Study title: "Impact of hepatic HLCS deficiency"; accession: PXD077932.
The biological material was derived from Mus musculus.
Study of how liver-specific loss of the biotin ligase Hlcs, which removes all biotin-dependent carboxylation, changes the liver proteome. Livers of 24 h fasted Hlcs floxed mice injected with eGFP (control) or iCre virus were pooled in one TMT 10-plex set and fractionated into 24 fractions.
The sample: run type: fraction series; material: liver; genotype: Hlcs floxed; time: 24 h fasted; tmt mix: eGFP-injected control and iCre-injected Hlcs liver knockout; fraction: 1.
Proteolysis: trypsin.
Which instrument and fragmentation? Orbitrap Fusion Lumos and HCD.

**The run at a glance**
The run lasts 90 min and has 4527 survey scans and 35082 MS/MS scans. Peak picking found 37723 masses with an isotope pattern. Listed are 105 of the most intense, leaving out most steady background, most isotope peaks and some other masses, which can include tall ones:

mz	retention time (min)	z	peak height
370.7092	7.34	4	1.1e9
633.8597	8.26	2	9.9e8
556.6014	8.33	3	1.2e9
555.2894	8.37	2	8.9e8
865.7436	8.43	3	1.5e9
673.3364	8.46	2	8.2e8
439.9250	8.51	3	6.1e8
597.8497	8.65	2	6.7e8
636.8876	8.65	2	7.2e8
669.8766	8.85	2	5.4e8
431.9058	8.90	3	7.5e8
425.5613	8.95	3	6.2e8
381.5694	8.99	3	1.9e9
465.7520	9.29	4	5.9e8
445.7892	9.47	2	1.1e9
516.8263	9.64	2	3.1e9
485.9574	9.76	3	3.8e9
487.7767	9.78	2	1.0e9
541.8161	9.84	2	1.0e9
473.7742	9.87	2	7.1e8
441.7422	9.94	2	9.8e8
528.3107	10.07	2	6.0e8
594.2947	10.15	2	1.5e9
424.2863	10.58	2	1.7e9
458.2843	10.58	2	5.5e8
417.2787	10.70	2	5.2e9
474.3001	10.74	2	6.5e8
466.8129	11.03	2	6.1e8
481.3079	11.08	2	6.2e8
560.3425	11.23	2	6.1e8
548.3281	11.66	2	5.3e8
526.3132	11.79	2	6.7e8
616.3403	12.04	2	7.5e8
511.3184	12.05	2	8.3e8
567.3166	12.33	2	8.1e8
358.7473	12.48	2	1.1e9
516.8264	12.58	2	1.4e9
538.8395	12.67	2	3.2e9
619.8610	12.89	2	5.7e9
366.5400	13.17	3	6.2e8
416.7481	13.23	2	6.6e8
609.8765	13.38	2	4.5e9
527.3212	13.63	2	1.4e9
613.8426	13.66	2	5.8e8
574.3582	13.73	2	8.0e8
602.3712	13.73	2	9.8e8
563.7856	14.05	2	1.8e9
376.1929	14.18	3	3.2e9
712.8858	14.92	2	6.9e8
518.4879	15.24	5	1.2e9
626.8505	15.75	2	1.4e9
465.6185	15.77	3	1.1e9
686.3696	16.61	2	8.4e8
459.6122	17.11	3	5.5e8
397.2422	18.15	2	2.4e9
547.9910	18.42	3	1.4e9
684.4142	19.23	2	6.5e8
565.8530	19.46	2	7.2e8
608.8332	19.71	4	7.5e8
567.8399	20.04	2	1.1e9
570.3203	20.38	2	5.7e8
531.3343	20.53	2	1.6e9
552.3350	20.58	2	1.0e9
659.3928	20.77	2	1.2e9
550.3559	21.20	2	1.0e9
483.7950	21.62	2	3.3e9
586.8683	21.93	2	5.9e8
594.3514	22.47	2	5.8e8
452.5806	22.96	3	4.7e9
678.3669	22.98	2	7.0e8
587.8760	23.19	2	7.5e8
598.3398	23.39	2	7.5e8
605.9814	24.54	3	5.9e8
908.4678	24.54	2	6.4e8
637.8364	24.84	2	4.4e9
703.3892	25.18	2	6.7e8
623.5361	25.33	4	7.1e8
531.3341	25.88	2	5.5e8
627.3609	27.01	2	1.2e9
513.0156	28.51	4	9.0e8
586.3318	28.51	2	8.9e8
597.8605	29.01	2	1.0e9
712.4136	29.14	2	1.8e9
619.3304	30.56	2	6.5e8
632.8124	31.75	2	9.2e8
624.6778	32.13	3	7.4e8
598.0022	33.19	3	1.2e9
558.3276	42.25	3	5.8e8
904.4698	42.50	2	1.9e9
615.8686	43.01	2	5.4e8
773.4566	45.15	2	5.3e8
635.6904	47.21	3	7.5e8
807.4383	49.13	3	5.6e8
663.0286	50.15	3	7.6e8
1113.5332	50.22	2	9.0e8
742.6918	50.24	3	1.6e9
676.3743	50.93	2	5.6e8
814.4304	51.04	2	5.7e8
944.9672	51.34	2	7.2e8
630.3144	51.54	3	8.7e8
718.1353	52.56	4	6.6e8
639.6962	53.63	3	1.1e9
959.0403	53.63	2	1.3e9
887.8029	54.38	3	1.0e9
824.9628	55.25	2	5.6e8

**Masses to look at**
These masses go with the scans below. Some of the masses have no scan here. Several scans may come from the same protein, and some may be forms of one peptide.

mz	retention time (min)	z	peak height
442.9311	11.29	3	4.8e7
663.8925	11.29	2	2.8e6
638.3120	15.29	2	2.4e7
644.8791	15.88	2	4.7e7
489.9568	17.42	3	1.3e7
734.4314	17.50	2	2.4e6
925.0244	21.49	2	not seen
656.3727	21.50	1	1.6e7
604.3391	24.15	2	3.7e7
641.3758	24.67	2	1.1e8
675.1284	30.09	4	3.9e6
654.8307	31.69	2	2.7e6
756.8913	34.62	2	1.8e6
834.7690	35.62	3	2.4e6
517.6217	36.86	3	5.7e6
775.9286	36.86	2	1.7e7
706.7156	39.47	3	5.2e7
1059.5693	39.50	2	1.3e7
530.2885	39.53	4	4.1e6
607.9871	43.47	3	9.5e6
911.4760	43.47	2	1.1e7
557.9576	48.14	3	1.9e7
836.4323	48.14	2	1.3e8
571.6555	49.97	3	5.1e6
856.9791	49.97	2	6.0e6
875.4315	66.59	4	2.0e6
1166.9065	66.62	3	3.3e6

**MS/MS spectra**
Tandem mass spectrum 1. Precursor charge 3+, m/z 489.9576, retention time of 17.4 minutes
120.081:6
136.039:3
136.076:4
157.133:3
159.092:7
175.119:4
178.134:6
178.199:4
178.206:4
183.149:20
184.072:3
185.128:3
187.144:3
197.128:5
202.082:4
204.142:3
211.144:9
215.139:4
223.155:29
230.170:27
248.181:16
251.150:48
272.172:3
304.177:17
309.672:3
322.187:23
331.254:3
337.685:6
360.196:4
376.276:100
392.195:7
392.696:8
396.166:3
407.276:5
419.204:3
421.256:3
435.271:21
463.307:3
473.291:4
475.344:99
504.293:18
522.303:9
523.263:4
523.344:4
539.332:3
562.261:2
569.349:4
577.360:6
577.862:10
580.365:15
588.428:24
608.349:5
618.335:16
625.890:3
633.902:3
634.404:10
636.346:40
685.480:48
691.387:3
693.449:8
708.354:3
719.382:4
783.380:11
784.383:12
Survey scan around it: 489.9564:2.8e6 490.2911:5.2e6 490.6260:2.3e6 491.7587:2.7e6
Peak identities: y1 +K[TMT6plex] 376.28, y2 +V 475.34, y3 +L 588.43, y4 +P 685.48, b2 +HL 251.15, b3 +A 322.19, b4 +I 435.27, b5 +S 522.30, b6 +N 636.35, b7 +M[Oxidation] 783.38, b7++ 392.20, b3-H2O 304.18, b5-H2O 504.29, b6-H2O 618.34, b6-H2O++ 309.67, b7-CH4SO 719.38, a2 223.16, a4 407.28, a6 608.35, int. LA-CO 157.13, int. PL-CO 183.15, int. SN-H2O 184.07, int. LA 185.13, int. SN 202.08, int. PL 211.14, intact tag 230.17
ID: HLAISNM[Oxidation]PLVK[TMT6plex]
Certainty: 99%
Could also be: none

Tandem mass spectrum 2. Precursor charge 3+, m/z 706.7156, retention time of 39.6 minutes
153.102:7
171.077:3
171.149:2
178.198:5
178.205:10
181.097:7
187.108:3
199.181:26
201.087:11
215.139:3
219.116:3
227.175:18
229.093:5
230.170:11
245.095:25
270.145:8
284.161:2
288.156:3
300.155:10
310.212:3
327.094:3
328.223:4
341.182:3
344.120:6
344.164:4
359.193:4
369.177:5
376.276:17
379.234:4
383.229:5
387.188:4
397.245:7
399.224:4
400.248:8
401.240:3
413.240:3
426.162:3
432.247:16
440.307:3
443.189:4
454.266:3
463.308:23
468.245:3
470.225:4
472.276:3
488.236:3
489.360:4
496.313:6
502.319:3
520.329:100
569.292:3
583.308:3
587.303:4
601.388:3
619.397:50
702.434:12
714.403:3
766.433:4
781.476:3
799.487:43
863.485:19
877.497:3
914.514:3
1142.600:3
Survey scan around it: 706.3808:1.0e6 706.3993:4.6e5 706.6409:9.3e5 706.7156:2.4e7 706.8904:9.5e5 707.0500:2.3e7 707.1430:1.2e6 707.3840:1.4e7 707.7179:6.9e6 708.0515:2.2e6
Peak identities: y1 +K[TMT6plex] 376.28, y2 +S 463.31, y3 +G 520.33, y4 +V 619.40, y5 +M[Oxidation] 766.43, y6 +P 863.49, y6++ 432.25, b2 +LI 227.18, b3 +T 328.22, b7 714.40, y3-H2O 502.32, y4-H2O 601.39, y5-CH4SO 702.43, y6-CH4SO 799.49, y6-CH4SO++ 400.25, y7-CH4SO 914.51, y9-CH4SO 1142.60, b3-H2O 310.21, b4-H2O 397.25, b5-H2O 496.31, a2 199.18, int. SV 187.11, int. AE 201.09, int. IT 215.14, int. NN 229.09, int. PM[Oxidation] 245.10, int. TSV-H2O 270.15, int. TSV 288.16, int. VAE 300.16, int. NND 344.12, int. PM[Oxidation]V 344.16, int. TSVA 359.19, int. SVAE 387.19, int. VAEV 399.22, int. ITSV 401.24, int. VNND 443.19, intact tag 230.17
ID: LITSVAEVVNNDPM[Oxidation]VGSK[TMT6plex]
Certainty: 99%
Could also be: none

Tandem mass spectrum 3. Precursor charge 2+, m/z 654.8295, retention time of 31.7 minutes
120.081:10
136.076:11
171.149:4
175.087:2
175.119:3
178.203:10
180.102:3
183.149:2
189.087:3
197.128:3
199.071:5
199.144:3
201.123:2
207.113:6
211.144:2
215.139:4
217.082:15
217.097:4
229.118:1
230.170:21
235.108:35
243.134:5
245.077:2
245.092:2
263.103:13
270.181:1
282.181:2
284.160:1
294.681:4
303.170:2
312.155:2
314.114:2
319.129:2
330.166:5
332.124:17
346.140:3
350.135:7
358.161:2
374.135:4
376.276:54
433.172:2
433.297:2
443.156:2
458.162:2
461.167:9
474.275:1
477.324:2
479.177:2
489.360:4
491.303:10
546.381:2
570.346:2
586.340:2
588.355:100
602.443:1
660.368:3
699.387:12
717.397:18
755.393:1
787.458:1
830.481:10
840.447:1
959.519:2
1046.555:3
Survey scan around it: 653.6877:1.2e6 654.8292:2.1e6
Peak identities: y1 +K[TMT6plex] 376.28, y2 +D 491.30, y3 +P 588.36, y4 +E 717.40, y5 +L 830.48, y6 +E 959.52, y7 +S 1046.56, b2 +DF 263.10, b3 +S 350.14, b4 +E 479.18, y2-NH3 474.28, y3-H2O 570.35, y4-H2O 699.39, b2-H2O 245.09, b3-H2O 332.12, b4-H2O 461.17, a2 235.11, int. SE-CO 189.09, int. SE-H2O 199.07, int. EL-CO 215.14, int. SE 217.08, int. EL 243.13, int. SEL-H2O 312.16, int. SEL 330.17, F immonium 120.08, intact tag 230.17
ID: DFSELEPDK[TMT6plex]
Certainty: 99%
Could also be: none

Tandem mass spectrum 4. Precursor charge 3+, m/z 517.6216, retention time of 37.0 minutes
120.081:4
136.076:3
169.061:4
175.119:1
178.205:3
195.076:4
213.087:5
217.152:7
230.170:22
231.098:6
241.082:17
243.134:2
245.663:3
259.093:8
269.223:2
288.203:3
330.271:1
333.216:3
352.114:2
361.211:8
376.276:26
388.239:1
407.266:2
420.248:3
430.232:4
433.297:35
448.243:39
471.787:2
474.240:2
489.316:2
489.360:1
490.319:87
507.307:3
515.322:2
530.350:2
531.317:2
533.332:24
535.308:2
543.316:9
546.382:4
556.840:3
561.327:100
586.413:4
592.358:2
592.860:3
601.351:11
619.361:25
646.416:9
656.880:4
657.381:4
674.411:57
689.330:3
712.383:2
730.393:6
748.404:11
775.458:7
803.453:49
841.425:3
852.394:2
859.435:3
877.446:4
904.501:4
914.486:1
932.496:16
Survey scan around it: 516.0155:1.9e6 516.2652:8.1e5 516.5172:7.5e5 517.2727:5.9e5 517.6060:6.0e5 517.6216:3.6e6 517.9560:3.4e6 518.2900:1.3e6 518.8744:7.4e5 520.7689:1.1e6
Peak identities: y1 +K[TMT6plex] 376.28, y2 +G 433.30, y2++ 217.15, y3 +G 490.32, y3++ 245.66, y4 +E 619.36, y5 +E 748.40, y6 +E 877.45, b1 +[TMT6plex]-M 361.21, b2 +S 448.24, b3 +L 561.33, b4 +I 674.41, b5 +E 803.45, b6 +E 932.50, y4-H2O 601.35, y5-H2O 730.39, y6-H2O 859.44, b2-H2O 430.23, b3-H2O 543.32, b6-H2O 914.49, a1 333.22, a2 420.25, a3 533.33, a4 646.42, a5 775.46, a6 904.50, int. EE-CO 231.10, int. EE-H2O 241.08, int. IE 243.13, int. EE 259.09, intact tag 230.17
ID: [TMT6plex]-MSLIEEEGGK[TMT6plex]
Certainty: 99%
Could also be: none

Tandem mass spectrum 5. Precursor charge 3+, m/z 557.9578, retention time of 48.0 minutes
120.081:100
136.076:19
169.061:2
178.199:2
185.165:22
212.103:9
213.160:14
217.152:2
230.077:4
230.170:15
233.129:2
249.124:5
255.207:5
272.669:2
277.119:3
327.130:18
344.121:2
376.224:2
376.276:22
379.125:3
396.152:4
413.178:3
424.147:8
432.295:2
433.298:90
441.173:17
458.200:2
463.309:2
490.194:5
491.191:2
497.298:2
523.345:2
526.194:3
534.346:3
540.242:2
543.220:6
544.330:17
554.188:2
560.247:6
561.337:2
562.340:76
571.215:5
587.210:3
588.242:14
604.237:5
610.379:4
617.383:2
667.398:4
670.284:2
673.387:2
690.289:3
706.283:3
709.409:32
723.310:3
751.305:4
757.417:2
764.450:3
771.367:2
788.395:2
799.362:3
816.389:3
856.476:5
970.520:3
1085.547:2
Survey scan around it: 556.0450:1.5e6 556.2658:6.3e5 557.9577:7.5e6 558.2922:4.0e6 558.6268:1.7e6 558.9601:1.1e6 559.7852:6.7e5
Peak identities: y1 +K[TMT6plex] 376.28, y2 +G 433.30, y2++ 217.15, y3 +E 562.34, y4 +F 709.41, y5 +F 856.48, y6 +N 970.52, y7 +D 1085.55, b2 +VL 213.16, b3 +Y 376.22, b7 816.39, y3-H2O 544.33, y3-H2O++ 272.67, b7-NH3 799.36, a2 185.17, a7 788.40, int. PN 212.10, int. ND 230.08, int. FE-CO 249.12, int. FE 277.12, int. PND 327.13, int. NDN 344.12, int. PNDN 441.17, int. YPND 490.19, int. NDNF 491.19, int. PNDNF 588.24, F immonium 120.08, Y immonium 136.08, intact tag 230.17
ID: VLYPNDNFFEGK[TMT6plex]
Certainty: 99%
Could also be: none

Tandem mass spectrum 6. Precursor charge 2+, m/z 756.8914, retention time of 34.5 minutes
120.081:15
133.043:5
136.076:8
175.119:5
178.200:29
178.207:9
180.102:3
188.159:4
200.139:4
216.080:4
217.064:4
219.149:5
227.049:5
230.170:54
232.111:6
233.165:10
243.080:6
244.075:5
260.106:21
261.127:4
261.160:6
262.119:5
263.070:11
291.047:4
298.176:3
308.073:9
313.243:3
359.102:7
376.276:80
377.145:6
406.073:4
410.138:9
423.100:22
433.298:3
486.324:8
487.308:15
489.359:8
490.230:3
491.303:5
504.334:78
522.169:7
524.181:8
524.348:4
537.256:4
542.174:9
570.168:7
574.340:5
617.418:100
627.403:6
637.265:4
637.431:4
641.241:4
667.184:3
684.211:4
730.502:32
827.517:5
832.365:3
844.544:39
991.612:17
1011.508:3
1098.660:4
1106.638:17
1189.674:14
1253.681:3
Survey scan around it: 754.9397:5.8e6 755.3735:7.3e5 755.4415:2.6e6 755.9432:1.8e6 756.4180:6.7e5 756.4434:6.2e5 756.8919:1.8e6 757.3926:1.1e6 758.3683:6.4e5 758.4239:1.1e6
Peak identities: none made
ID: unassigned

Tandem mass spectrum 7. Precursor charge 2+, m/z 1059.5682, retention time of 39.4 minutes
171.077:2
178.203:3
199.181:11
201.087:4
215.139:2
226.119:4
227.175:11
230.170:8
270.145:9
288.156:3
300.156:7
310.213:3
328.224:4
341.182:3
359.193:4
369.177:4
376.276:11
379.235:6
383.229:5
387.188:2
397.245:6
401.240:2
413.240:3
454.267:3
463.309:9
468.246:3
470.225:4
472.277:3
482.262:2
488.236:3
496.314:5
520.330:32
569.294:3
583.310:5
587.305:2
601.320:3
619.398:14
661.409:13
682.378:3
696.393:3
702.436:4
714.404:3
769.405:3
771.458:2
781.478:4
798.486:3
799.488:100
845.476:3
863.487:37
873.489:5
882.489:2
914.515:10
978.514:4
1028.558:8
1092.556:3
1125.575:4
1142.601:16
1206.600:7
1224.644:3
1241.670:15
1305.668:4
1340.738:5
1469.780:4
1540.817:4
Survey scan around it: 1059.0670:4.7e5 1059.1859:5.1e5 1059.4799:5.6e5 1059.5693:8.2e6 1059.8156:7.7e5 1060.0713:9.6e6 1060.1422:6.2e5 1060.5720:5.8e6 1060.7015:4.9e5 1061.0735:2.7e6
The same neutral mass as scan 2, at another charge and at about the same time. Recurring here: that scan's b2, b3, b7, y1, y2, y3, y4 and y6.
Peak identities: y1 +K[TMT6plex] 376.28, y2 +S 463.31, y3 +G 520.33, y4 +V 619.40, y6 +PM[Oxidation] 863.49, y7 +D 978.51, y8 +N 1092.56, y9 +N 1206.60, y10 +V 1305.67, b2 +LI 227.18, b3 +T 328.22, b7 714.40, y5-CH4SO 702.44, y6-CH4SO 799.49, y6-H2O 845.48, y7-CH4SO 914.52, y8-CH4SO 1028.56, y9-CH4SO 1142.60, y10-CH4SO 1241.67, y11-CH4SO 1340.74, y12-CH4SO 1469.78, y13-CH4SO 1540.82, b3-H2O 310.21, b4-H2O 397.25, b5-H2O 496.31, b7-H2O 696.39, a2 199.18, int. TSV-H2O 270.15, int. TSV 288.16, int. VAE 300.16, int. TSVA 359.19, int. SVAE 387.19, int. ITSV 401.24, intact tag 230.17
ID: LITSVAEVVNNDPM[Oxidation]VGSK[TMT6plex]
Certainty: 95%
Could also be: none

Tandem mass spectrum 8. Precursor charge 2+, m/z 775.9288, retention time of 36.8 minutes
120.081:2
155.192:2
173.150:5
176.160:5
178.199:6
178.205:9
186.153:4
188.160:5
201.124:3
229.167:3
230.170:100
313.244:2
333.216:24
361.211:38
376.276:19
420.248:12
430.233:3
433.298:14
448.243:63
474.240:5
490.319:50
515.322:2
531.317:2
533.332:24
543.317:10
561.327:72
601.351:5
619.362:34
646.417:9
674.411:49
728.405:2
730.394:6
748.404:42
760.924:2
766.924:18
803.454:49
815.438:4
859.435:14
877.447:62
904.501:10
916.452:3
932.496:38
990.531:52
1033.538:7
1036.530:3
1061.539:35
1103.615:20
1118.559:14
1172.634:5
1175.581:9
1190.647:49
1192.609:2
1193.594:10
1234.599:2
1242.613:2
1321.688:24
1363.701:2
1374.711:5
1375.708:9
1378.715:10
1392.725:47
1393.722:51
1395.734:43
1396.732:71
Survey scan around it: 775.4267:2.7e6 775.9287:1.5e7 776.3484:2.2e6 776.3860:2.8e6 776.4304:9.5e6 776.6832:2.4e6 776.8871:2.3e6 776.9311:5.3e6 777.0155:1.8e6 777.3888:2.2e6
Same neutral mass as scan 4, at another charge and at about the same time. Shared peaks include scan 4's b5, b6, y1, y2, y3, y4, y5 and y6.
Peak identities: y1 +K[TMT6plex] 376.28, y2 +G 433.30, y3 +G 490.32, y4 +E 619.36, y5 +E 748.40, y6 +E 877.45, y7 +I 990.53, y8 +L 1103.62, y9 +S 1190.65, b1 +[TMT6plex]-M 361.21, b2 +S 448.24, b3 +L 561.33, b4 +I 674.41, b5 +E 803.45, b6 +E 932.50, b7 +E 1061.54, b8 +G 1118.56, b9 +G 1175.58, y4-H2O 601.35, y5-H2O 730.39, y6-H2O 859.44, y9-H2O 1172.63, b2-H2O 430.23, b3-H2O 543.32, a1 333.22, a2 420.25, a3 533.33, a4 646.42, a6 904.50, a7 1033.54, prec-H2O++ 766.92, int. SL 201.12, intact tag 230.17
ID: [TMT6plex]-MSLIEEEGGK[TMT6plex]
Certainty: 99%
Could also be: none

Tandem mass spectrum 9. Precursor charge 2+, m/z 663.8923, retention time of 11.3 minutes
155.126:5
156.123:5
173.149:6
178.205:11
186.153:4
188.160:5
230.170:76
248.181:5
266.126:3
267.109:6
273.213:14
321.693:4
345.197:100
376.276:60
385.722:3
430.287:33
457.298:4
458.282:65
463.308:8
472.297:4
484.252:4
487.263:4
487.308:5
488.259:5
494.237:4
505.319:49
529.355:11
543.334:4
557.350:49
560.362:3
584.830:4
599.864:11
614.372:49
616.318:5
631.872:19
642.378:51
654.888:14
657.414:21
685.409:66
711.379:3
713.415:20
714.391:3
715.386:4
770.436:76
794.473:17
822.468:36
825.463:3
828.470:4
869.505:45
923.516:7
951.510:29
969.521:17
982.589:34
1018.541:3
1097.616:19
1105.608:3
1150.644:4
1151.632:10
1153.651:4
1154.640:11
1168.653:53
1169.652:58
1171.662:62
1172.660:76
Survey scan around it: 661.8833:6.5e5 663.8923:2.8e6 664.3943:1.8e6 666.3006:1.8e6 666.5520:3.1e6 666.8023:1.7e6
Peak identities: y1 +K[TMT6plex] 376.28, y2 +E 505.32, y3 +H 642.38, y4 +A 713.42, y5 +G 770.44, y5++ 385.72, y6 +V 869.51, y7 +I 982.59, b1 +[TMT6plex]-D 345.20, b2 +I 458.28, b3 +V 557.35, b4 +G 614.37, b5 +A 685.41, b6 +H 822.47, b7 +E 951.51, y2-H2O 487.31, a2 430.29, a3 529.36, a5 657.41, a6 794.47, a7 923.52, prec-H2O++ 654.89, int. GAH 266.13, int. HE 267.11, intact tag 230.17
ID: [TMT6plex]-DIVGAHEK[TMT6plex]
Certainty: 99%
Could also be: none

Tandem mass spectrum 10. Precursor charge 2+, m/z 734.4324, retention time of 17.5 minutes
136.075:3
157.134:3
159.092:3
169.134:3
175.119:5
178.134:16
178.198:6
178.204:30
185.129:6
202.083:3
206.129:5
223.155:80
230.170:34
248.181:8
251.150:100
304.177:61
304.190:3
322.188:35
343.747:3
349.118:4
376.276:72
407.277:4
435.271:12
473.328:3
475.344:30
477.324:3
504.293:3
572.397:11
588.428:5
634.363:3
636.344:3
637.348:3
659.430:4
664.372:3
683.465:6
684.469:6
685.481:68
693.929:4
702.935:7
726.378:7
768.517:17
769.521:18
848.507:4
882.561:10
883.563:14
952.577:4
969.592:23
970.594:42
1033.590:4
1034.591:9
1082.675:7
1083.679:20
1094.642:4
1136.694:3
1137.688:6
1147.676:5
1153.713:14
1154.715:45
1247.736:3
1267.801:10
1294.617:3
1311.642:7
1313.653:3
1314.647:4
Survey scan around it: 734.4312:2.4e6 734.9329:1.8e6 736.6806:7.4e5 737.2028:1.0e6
Same neutral mass as scan 1, at another charge and at about the same time. Recurring here: scan 1's b2, b3, b4, b6, y1, y2, y3 and y4.
Peak identities: y1 +K[TMT6plex] 376.28, y2 +V 475.34, y3 +L 588.43, y4 +P 685.48, y7 +SNM[Oxidation] 1033.59, b2 +HL 251.15, b3 +A 322.19, b4 +I 435.27, b6 +SN 636.34, y5-CH4SO 768.52, y6-CH4SO 882.56, y7-CH4SO 969.59, y8-CH4SO 1082.68, y9-CH4SO 1153.71, b3-H2O 304.18, b5-H2O 504.29, a2 223.16, a4 407.28, int. LA-CO 157.13, int. LA 185.13, int. SN 202.08, int. SNM[Oxidation] 349.12, intact tag 230.17
ID: HLAISNM[Oxidation]PLVK[TMT6plex]
Certainty: 99%
Could also be: none

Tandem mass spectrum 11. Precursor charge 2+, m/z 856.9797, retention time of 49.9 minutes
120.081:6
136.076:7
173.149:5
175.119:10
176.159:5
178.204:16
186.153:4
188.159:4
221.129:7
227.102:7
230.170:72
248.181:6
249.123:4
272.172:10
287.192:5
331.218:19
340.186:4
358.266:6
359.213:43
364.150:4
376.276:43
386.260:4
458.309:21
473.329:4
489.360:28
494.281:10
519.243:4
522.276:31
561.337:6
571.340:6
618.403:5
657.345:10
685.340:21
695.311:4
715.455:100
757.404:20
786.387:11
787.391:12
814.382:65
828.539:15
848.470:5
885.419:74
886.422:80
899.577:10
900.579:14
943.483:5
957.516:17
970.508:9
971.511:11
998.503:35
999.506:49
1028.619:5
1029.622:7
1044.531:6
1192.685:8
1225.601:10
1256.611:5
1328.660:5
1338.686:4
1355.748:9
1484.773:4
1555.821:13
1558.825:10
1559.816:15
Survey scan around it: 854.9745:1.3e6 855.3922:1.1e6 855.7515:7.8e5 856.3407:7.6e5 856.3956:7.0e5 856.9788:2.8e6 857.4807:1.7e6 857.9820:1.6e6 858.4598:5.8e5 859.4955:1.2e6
Peak identities: y1 +K[TMT6plex] 376.28, y2 +L 489.36, y3 +E 618.40, y4 +P 715.46, y5 +L 828.54, y6 +A 899.58, y7 +E 1028.62, b1 +[TMT6plex]-E 359.21, b2 +Y 522.28, b3 +Y 685.34, b4 +E 814.38, b5 +A 885.42, b6 +L 998.50, y1-H2O 358.27, a1 331.22, a2 494.28, a3 657.35, a4 786.39, a6 970.51, prec-NH3++ 848.47, int. PE 227.10, int. LPE 340.19, int. YEA 364.15, Y immonium 136.08, intact tag 230.17, b5 13C 886.42, a6 13C 971.51
ID: [TMT6plex]-EYYEALPELK[TMT6plex]
Certainty: 99%
Could also be: none

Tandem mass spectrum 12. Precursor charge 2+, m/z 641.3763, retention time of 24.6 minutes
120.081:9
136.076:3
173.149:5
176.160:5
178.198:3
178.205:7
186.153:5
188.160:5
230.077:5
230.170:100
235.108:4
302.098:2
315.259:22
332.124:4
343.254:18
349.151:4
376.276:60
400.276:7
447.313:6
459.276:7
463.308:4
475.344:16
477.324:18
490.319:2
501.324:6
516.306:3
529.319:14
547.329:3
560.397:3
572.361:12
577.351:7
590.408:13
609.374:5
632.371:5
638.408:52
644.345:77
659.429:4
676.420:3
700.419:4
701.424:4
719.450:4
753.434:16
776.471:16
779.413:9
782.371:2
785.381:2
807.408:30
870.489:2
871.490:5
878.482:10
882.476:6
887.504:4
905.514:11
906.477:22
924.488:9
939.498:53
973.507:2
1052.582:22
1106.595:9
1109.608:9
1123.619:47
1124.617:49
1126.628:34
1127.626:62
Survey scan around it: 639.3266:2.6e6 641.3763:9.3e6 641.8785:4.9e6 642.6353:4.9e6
Peak identities: y1 +K[TMT6plex] 376.28, y2 +V 475.34, y3 +Y 638.41, y4 +D 753.43, y5 +E 882.48, y6 +G 939.50, b1 +[TMT6plex]-I 343.25, b2 +G 400.28, b3 +E 529.32, b4 +D 644.35, b5 +Y 807.41, b6 +V 906.48, a1 315.26, a3 501.32, a5 779.41, a6 878.48, prec-H2O++ 632.37, int. GED 302.10, Y immonium 136.08, intact tag 230.17
ID: [TMT6plex]-IGEDYVK[TMT6plex]
Certainty: 99%
Could also be: none

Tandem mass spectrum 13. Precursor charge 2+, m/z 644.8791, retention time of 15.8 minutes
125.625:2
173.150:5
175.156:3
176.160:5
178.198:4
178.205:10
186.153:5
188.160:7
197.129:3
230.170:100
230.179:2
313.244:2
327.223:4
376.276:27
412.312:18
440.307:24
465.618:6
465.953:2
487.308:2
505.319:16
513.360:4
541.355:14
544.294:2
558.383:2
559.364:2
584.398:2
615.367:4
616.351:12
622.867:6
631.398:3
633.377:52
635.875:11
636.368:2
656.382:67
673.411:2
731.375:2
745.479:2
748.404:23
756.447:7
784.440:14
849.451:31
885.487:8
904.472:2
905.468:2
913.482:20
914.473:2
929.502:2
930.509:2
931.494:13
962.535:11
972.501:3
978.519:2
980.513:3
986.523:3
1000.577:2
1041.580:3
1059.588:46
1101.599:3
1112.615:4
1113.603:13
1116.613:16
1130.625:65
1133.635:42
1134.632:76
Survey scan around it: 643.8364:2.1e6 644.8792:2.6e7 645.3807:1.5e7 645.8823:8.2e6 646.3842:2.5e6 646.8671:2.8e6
Peak identities: y1 +K[TMT6plex] 376.28, y2 +E 505.32, y3 +Q 633.38, y4 +D 748.40, y5 +T 849.45, y6 +L 962.54, b1 +[TMT6plex]-P 327.22, b2 +L 440.31, b3 +T 541.36, b4 +D 656.38, b5 +Q 784.44, b6 +E 913.48, y2-H2O 487.31, y3-H2O 615.37, y3-NH3 616.35, y4-NH3 731.38, a2 412.31, a3 513.36, a5 756.45, a6 885.49, prec-H2O++ 635.88, prec-NH3++ 636.37, intact tag 230.17
ID: [TMT6plex]-PLTDQEK[TMT6plex]
Certainty: 99%
Could also be: none

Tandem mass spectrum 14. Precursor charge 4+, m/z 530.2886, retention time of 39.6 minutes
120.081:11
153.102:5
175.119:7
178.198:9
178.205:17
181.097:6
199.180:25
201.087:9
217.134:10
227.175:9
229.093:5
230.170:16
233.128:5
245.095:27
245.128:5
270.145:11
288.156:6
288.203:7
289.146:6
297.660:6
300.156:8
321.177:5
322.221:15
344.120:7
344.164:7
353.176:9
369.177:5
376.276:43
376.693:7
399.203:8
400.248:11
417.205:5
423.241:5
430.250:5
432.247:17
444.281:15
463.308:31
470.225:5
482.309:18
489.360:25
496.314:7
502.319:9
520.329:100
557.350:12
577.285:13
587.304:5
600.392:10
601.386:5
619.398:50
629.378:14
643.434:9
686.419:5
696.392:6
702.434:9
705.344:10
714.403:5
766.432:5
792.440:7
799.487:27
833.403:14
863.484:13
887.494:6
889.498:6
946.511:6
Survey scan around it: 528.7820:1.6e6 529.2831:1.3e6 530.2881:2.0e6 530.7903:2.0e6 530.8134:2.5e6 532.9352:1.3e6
Same neutral mass as scan 2, at another charge and at about the same time. Recurring here: that scan's b7, y1, y2, y3, y4, y5, y6 and y6++.
Peak identities: y1 +K[TMT6plex] 376.28, y2 +S 463.31, y3 +G 520.33, y4 +V 619.40, y5 +M[Oxidation] 766.43, y6 +P 863.48, y6++ 432.25, b2 +LI 227.18, b7 714.40, y3-H2O 502.32, y4-H2O 601.39, y5-CH4SO 702.43, y6-CH4SO 799.49, y6-CH4SO++ 400.25, y6-H2O++ 423.24, b5-H2O 496.31, b7-H2O 696.39, a2 199.18, int. AE 201.09, int. NN 229.09, int. PM[Oxidation] 245.10, int. TSV-H2O 270.15, int. TSV 288.16, int. VAE 300.16, int. NND 344.12, int. PM[Oxidation]V 344.16, intact tag 230.17
ID: LITSVAEVVNNDPM[Oxidation]VGSK[TMT6plex]
Certainty: 90%
Could also be: none

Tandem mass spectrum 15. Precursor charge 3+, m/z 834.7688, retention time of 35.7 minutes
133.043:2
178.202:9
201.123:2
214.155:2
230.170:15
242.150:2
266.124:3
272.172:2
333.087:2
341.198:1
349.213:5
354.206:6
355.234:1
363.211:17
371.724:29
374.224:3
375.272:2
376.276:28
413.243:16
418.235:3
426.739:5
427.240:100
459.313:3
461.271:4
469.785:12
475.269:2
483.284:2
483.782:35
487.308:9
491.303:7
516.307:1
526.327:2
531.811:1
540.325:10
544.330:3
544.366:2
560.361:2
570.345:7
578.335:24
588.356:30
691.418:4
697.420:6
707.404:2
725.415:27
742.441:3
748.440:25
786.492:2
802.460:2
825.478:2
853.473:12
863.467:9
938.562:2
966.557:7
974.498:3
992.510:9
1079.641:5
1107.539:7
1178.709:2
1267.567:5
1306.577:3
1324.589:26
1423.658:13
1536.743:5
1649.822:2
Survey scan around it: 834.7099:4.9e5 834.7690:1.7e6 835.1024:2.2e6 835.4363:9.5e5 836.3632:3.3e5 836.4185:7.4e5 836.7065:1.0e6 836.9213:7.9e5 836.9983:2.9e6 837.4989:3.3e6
Peak identities: y1 +K[TMT6plex] 376.28, y2 +D 491.30, y3 +S 578.34, y4 +I 691.42, y5 +G 748.44, y6 +D 863.47, y7 +E 992.51, y8 +D 1107.54, y9 +C[Carbamidomethyl] 1267.57, y10 +G 1324.59, y11 +V 1423.66, y12 +L 1536.74, y13 +I 1649.82, b2 +[TMT6plex]-GS 374.22, b3 +I 487.31, b4 +T 588.36, b5 +H 725.42, b5++ 363.21, b6 +Q 853.47, b6++ 427.24, b7 +I 966.56, b7++ 483.78, b8 +L 1079.64, b8++ 540.33, b9 +V 1178.71, y7-H2O 974.50, y10-H2O 1306.58, b4-H2O 570.35, b5-H2O 707.40, b5-H2O++ 354.21, b6-H2O++ 418.24, b7-NH3++ 475.27, b8-NH3++ 531.81, a3 459.31, a4 560.36, a5 697.42, a6 825.48, a7 938.56, int. SI 201.12, int. QI-CO 214.16, int. QI 242.15, int. HQ 266.12, int. GC[Carbamidomethyl]D 333.09, int. QIL 355.23, C(cam) immonium 133.04, intact tag 230.17
ID: [TMT6plex]-GSITHQILVGC[Carbamidomethyl]DEDGISDK[TMT6plex]
Certainty: 99%
Could also be: none

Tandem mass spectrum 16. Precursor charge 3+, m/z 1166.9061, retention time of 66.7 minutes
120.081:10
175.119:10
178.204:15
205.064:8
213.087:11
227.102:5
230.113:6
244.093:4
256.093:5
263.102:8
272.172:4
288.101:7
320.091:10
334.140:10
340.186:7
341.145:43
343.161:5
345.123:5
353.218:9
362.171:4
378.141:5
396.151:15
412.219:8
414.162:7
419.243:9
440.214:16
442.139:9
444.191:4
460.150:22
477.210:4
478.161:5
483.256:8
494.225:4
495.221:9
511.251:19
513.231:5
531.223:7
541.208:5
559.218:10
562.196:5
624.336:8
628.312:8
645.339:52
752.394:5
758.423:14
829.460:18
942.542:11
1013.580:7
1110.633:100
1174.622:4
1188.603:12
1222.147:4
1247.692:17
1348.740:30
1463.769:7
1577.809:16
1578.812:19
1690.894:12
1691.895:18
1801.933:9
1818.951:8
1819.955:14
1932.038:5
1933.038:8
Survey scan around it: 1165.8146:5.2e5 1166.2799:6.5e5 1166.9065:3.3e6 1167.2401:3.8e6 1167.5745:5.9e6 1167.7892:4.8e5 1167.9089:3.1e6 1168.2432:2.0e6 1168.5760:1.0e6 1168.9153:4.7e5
Peak identities: y1 +R 175.12, y3 +LM 419.24, y5 +PE 645.34, y6 +I 758.42, y7 +A 829.46, y8 +L 942.54, y9 +A 1013.58, y10 +P 1110.63, y11 +H 1247.69, y12 +T 1348.74, y13 +D 1463.77, y14 +N 1577.81, y15 +L 1690.89, y16 +Q 1818.95, y17 +I 1932.04, b3 +DGM[Oxidation] 320.09, b5 +GT 478.16, y5-NH3 628.31, y16-NH3 1801.93, b3-CH4SO 256.09, b5-CH4SO 414.16, b5-H2O 460.15, b6-CH4SO 513.23, b6-H2O 559.22, int. GM[Oxidation] 205.06, int. PD 213.09, int. PE 227.10, int. DQ 244.09, int. FD 263.10, int. FDA 334.14, int. IPE 340.19, int. PDQ 341.15, int. DQV 343.16, int. PALA 353.22, int. VFD 362.17, int. PDQV 440.21, int. PDQVA 511.25, int. PDQVAI 624.34, F immonium 120.08, y14 13C 1578.81, y15 13C 1691.90, y16 13C 1819.96, y17 13C 1933.04
ID: DGM[Oxidation]GTVFDAFPDQVAIQLNDTHPALAIPELMR
Certainty: 99%
Could also be: none

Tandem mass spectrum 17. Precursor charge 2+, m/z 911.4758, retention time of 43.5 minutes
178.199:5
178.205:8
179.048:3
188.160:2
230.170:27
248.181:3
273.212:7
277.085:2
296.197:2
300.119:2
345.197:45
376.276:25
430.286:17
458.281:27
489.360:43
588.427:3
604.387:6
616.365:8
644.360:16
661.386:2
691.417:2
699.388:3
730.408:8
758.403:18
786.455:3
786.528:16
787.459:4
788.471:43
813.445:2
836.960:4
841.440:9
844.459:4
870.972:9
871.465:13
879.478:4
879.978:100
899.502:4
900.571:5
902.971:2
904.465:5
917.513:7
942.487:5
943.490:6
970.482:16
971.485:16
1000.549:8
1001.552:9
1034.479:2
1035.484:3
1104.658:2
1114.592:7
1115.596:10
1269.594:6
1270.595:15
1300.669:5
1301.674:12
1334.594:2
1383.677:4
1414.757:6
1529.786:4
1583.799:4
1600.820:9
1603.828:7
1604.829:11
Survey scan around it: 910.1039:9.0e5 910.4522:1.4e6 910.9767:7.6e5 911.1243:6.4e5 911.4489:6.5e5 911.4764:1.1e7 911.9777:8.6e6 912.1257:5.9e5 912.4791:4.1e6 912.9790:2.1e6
Peak identities: y1 +K[TMT6plex] 376.28, y2 +L 489.36, y3 +D 604.39, y4 +S 691.42, y5 +P 788.47, y6 +E 917.51, b1 +[TMT6plex]-D 345.20, b2 +I 458.28, b3 +W 644.36, b4 +N 758.40, b6 +M[Oxidation]E 1034.48, y6-H2O 899.50, y7-CH4SO 1000.55, y8-CH4SO 1114.59, y9-CH4SO 1300.67, b5-CH4SO 841.44, b6-CH4SO 970.48, b9-CH4SO 1269.59, a2 430.29, a3 616.37, a4 730.41, prec-CH4SO++ 879.48, prec-NH3++ 902.97, int. PSD 300.12, intact tag 230.17, b6-CH4SO 13C 971.49, y7-CH4SO 13C 1001.55
ID: [TMT6plex]-DIWNM[Oxidation]EPSDLK[TMT6plex]
Certainty: 99%
Could also be: none

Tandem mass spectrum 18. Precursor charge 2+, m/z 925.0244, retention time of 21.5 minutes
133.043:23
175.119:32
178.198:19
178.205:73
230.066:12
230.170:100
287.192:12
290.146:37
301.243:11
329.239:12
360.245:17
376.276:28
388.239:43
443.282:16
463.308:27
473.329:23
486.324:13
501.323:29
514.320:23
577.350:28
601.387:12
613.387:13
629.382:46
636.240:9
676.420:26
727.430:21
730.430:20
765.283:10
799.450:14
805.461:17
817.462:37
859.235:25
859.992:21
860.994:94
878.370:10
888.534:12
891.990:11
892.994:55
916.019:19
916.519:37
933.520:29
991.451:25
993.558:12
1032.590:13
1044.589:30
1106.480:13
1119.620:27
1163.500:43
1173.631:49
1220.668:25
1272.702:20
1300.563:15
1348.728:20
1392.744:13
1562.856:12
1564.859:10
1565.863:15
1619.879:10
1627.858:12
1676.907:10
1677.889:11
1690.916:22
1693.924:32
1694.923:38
Peak identities: y1 +K[TMT6plex] 376.28, y2 +S 463.31, y3 +N 577.35, y4 +V 676.42, y5 +E 805.46, y6 +Q 933.52, y7 +V 1032.59, y8 +S 1119.62, y9 +T 1220.67, y10 +Q 1348.73, y12 +TI 1562.86, b1 +[TMT6plex]-G 287.19, b2 +T 388.24, b3 +I 501.32, b4 +Q 629.38, b5 +T 730.43, b6 +S 817.46, b8 +VQ 1044.59, b9 +E 1173.63, b10 +V 1272.70, b6-H2O 799.45, a2 360.25, a3 473.33, a4 601.39, prec-H2O++ 916.02, intact tag 230.17, prec-H2O++ 13C 916.52
ID: [TMT6plex]-GTIQTSVQEVNSK[TMT6plex]
Certainty: 99%
Could also be: none

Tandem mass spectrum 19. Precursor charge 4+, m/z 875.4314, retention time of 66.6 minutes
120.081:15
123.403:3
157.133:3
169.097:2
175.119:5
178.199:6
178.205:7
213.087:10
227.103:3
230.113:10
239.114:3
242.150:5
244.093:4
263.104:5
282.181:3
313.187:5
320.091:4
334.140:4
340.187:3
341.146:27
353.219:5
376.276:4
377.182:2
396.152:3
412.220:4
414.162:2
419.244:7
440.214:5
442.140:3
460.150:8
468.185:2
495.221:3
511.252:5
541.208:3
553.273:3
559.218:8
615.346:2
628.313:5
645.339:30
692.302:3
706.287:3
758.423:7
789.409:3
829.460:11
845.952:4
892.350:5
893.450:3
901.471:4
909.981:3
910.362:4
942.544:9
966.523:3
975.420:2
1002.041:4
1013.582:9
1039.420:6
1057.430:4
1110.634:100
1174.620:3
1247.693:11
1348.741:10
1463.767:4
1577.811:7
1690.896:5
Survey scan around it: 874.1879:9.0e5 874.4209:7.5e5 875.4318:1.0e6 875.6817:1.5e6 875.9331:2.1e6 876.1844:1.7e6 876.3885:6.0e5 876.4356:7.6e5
The same neutral mass as scan 16, in a different charge state and at about the same time. Shared peaks include scan 16's y8, y9, y10, y11, y12, y13, y14 and y15.
Peak identities: y1 +R 175.12, y3 +LM 419.24, y5 +PE 645.34, y6 +I 758.42, y7 +A 829.46, y8 +L 942.54, y9 +A 1013.58, y10 +P 1110.63, y11 +H 1247.69, y12 +T 1348.74, y13 +D 1463.77, y14 +N 1577.81, y14++ 789.41, y15 +L 1690.90, y15++ 845.95, y16++ +Q 909.98, y17++ +I 966.52, y18++ +A 1002.04, b3 +DGM[Oxidation] 320.09, b9 910.36, b10 +F 1057.43, y5-NH3 628.31, y11-H2O++ 615.35, y16-NH3++ 901.47, b5-CH4SO 414.16, b5-H2O 460.15, b6-H2O 559.22, b7-H2O 706.29, b9-H2O 892.35, b10-H2O 1039.42, int. PA 169.10, int. PD 213.09, int. PE 227.10, int. TH 239.11, int. IQ 242.15, int. DQ 244.09, int. FD 263.10, int. PAL 282.18, int. AIQ 313.19, int. FDA 334.14, int. IPE 340.19, int. PDQ 341.15, int. PALA 353.22, int. PDQV 440.21, int. NDTH 468.19, int. PDQVA 511.25, F immonium 120.08
ID: DGM[Oxidation]GTVFDAFPDQVAIQLNDTHPALAIPELMR
Certainty: 99%
Could also be: none

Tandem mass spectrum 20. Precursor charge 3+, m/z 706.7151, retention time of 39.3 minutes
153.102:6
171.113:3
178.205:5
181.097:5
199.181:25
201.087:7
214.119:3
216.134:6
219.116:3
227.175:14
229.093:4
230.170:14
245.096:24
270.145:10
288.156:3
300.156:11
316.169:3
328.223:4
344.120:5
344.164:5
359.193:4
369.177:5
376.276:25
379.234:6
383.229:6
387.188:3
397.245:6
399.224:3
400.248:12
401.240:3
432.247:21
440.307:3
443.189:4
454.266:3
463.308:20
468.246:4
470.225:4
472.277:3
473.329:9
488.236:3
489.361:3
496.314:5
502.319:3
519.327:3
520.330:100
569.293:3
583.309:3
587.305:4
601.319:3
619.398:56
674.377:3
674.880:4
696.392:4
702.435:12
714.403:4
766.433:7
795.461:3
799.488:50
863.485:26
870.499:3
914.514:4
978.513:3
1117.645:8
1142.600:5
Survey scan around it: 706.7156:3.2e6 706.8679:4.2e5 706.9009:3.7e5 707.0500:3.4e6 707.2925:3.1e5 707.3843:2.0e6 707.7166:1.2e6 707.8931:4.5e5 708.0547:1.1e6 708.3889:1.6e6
The same precursor as scan 2 and at about the same time. Shared peaks include that scan's b7, y1, y2, y3, y4, y5, y6 and y6++.
Peak identities: y1 +K[TMT6plex] 376.28, y2 +S 463.31, y3 +G 520.33, y4 +V 619.40, y5 +M[Oxidation] 766.43, y6 +P 863.49, y6++ 432.25, y7 +D 978.51, b2 +LI 227.18, b3 +T 328.22, b7 714.40, y3-H2O 502.32, y5-CH4SO 702.44, y6-CH4SO 799.49, y6-CH4SO++ 400.25, y7-CH4SO 914.51, y9-CH4SO 1142.60, b4-H2O 397.25, b5-H2O 496.31, b7-H2O 696.39, b8-H2O 795.46, a2 199.18, int. VA 171.11, int. AE 201.09, int. VN 214.12, int. NN 229.09, int. PM[Oxidation] 245.10, int. TSV-H2O 270.15, int. TSV 288.16, int. VAE 300.16, int. NND 344.12, int. PM[Oxidation]V 344.16, int. TSVA 359.19, int. SVAE 387.19, int. VAEV 399.22, int. ITSV 401.24, int. VNND 443.19, intact tag 230.17
ID: LITSVAEVVNNDPM[Oxidation]VGSK[TMT6plex]
Certainty: 99%
Could also be: none

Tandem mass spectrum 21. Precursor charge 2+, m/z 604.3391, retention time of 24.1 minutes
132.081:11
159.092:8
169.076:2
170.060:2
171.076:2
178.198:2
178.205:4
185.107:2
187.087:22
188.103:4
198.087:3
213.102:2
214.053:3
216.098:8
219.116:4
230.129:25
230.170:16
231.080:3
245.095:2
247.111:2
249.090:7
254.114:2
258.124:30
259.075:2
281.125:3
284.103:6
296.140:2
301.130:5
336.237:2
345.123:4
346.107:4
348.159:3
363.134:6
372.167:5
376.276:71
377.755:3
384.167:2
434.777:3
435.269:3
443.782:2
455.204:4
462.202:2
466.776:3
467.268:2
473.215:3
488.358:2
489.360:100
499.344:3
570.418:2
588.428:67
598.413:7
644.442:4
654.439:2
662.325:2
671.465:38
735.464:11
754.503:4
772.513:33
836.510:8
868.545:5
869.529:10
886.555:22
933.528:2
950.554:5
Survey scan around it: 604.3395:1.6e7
Peak identities: y1 +K[TMT6plex] 376.28, y2 +L 489.36, y3 +V 588.43, y4 +M[Oxidation] 735.46, y5 +T 836.51, y6 +N 950.55, b2 +AW 258.12, b3 +N 372.17, b4 +T 473.22, y3-H2O 570.42, y4-CH4SO 671.47, y5-CH4SO 772.51, y6-CH4SO 886.56, y6-NH3 933.53, y6-H2O++ 466.78, y6-NH3++ 467.27, b4-H2O 455.20, a2 230.13, int. NT-CO 188.10, int. NT-H2O 198.09, int. NT 216.10, int. M[Oxidation]V-CO 219.12, int. TM[Oxidation]-H2O 231.08, int. M[Oxidation]V 247.11, int. TM[Oxidation] 249.09, int. WN 301.13, int. NTM[Oxidation]-H2O 345.12, int. TM[Oxidation]V 348.16, int. NTM[Oxidation] 363.13, int. NTM[Oxidation]V 462.20, W immonium 159.09, intact tag 230.17
ID: AWNTM[Oxidation]VLK[TMT6plex]
Certainty: 99%
Could also be: none

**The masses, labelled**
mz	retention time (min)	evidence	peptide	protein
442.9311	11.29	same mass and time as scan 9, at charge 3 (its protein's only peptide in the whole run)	[TMT6plex]-DIVGAHEK[TMT6plex]	Kynu (rests on one peptide)
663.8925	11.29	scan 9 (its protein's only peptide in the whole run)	[TMT6plex]-DIVGAHEK[TMT6plex]	Kynu (rests on one peptide)
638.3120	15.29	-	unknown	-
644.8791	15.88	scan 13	[TMT6plex]-PLTDQEK[TMT6plex]	Pygl
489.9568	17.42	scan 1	HLAISNM[Oxidation]PLVK[TMT6plex]	Erap1
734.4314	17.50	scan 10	HLAISNM[Oxidation]PLVK[TMT6plex]	Erap1
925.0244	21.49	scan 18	[TMT6plex]-GTIQTSVQEVNSK[TMT6plex]	Bsg
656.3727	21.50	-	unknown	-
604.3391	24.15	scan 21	AWNTM[Oxidation]VLK[TMT6plex]	Pygl
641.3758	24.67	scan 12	[TMT6plex]-IGEDYVK[TMT6plex]	Pygl
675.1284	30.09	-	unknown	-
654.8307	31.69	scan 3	DFSELEPDK[TMT6plex]	Pygl
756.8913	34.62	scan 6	unknown	-
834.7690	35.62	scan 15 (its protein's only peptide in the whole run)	[TMT6plex]-GSITHQILVGC[Carbamidomethyl]DEDGISDK[TMT6plex]	Ifi44 (rests on one peptide)
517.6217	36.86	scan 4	[TMT6plex]-MSLIEEEGGK[TMT6plex]	Pygl
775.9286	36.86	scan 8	[TMT6plex]-MSLIEEEGGK[TMT6plex]	Pygl
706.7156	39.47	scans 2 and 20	LITSVAEVVNNDPM[Oxidation]VGSK[TMT6plex]	Pygl
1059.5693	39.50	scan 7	LITSVAEVVNNDPM[Oxidation]VGSK[TMT6plex]	Pygl
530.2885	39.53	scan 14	LITSVAEVVNNDPM[Oxidation]VGSK[TMT6plex]	Pygl
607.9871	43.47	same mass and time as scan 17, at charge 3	[TMT6plex]-DIWNM[Oxidation]EPSDLK[TMT6plex]	Pygl
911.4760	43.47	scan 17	[TMT6plex]-DIWNM[Oxidation]EPSDLK[TMT6plex]	Pygl
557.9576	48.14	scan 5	VLYPNDNFFEGK[TMT6plex]	Pygl (or a close relative)
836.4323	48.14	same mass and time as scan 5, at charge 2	VLYPNDNFFEGK[TMT6plex]	Pygl (or a close relative)
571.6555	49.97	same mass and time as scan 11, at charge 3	[TMT6plex]-EYYEALPELK[TMT6plex]	Pygl
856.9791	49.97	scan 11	[TMT6plex]-EYYEALPELK[TMT6plex]	Pygl
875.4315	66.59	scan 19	DGM[Oxidation]GTVFDAFPDQVAIQLNDTHPALAIPELMR	Pygl
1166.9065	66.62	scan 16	DGM[Oxidation]GTVFDAFPDQVAIQLNDTHPALAIPELMR	Pygl

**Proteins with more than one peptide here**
- Scans 2, 3, 4, 5, 7, 8, 11, 12, 13, 14, 16, 17, 19, 20 and 21: 10 peptides of Glycogen phosphorylase, liver form (Pygl, Q9ET01). These scans cover residues 4-10, 279-290, 321-352, 429-438, 471-479, 508-514, 623-640, 731-740, 797-804 and 824-834 of its 850 residues. 1 of the peptides could also come from a close relative.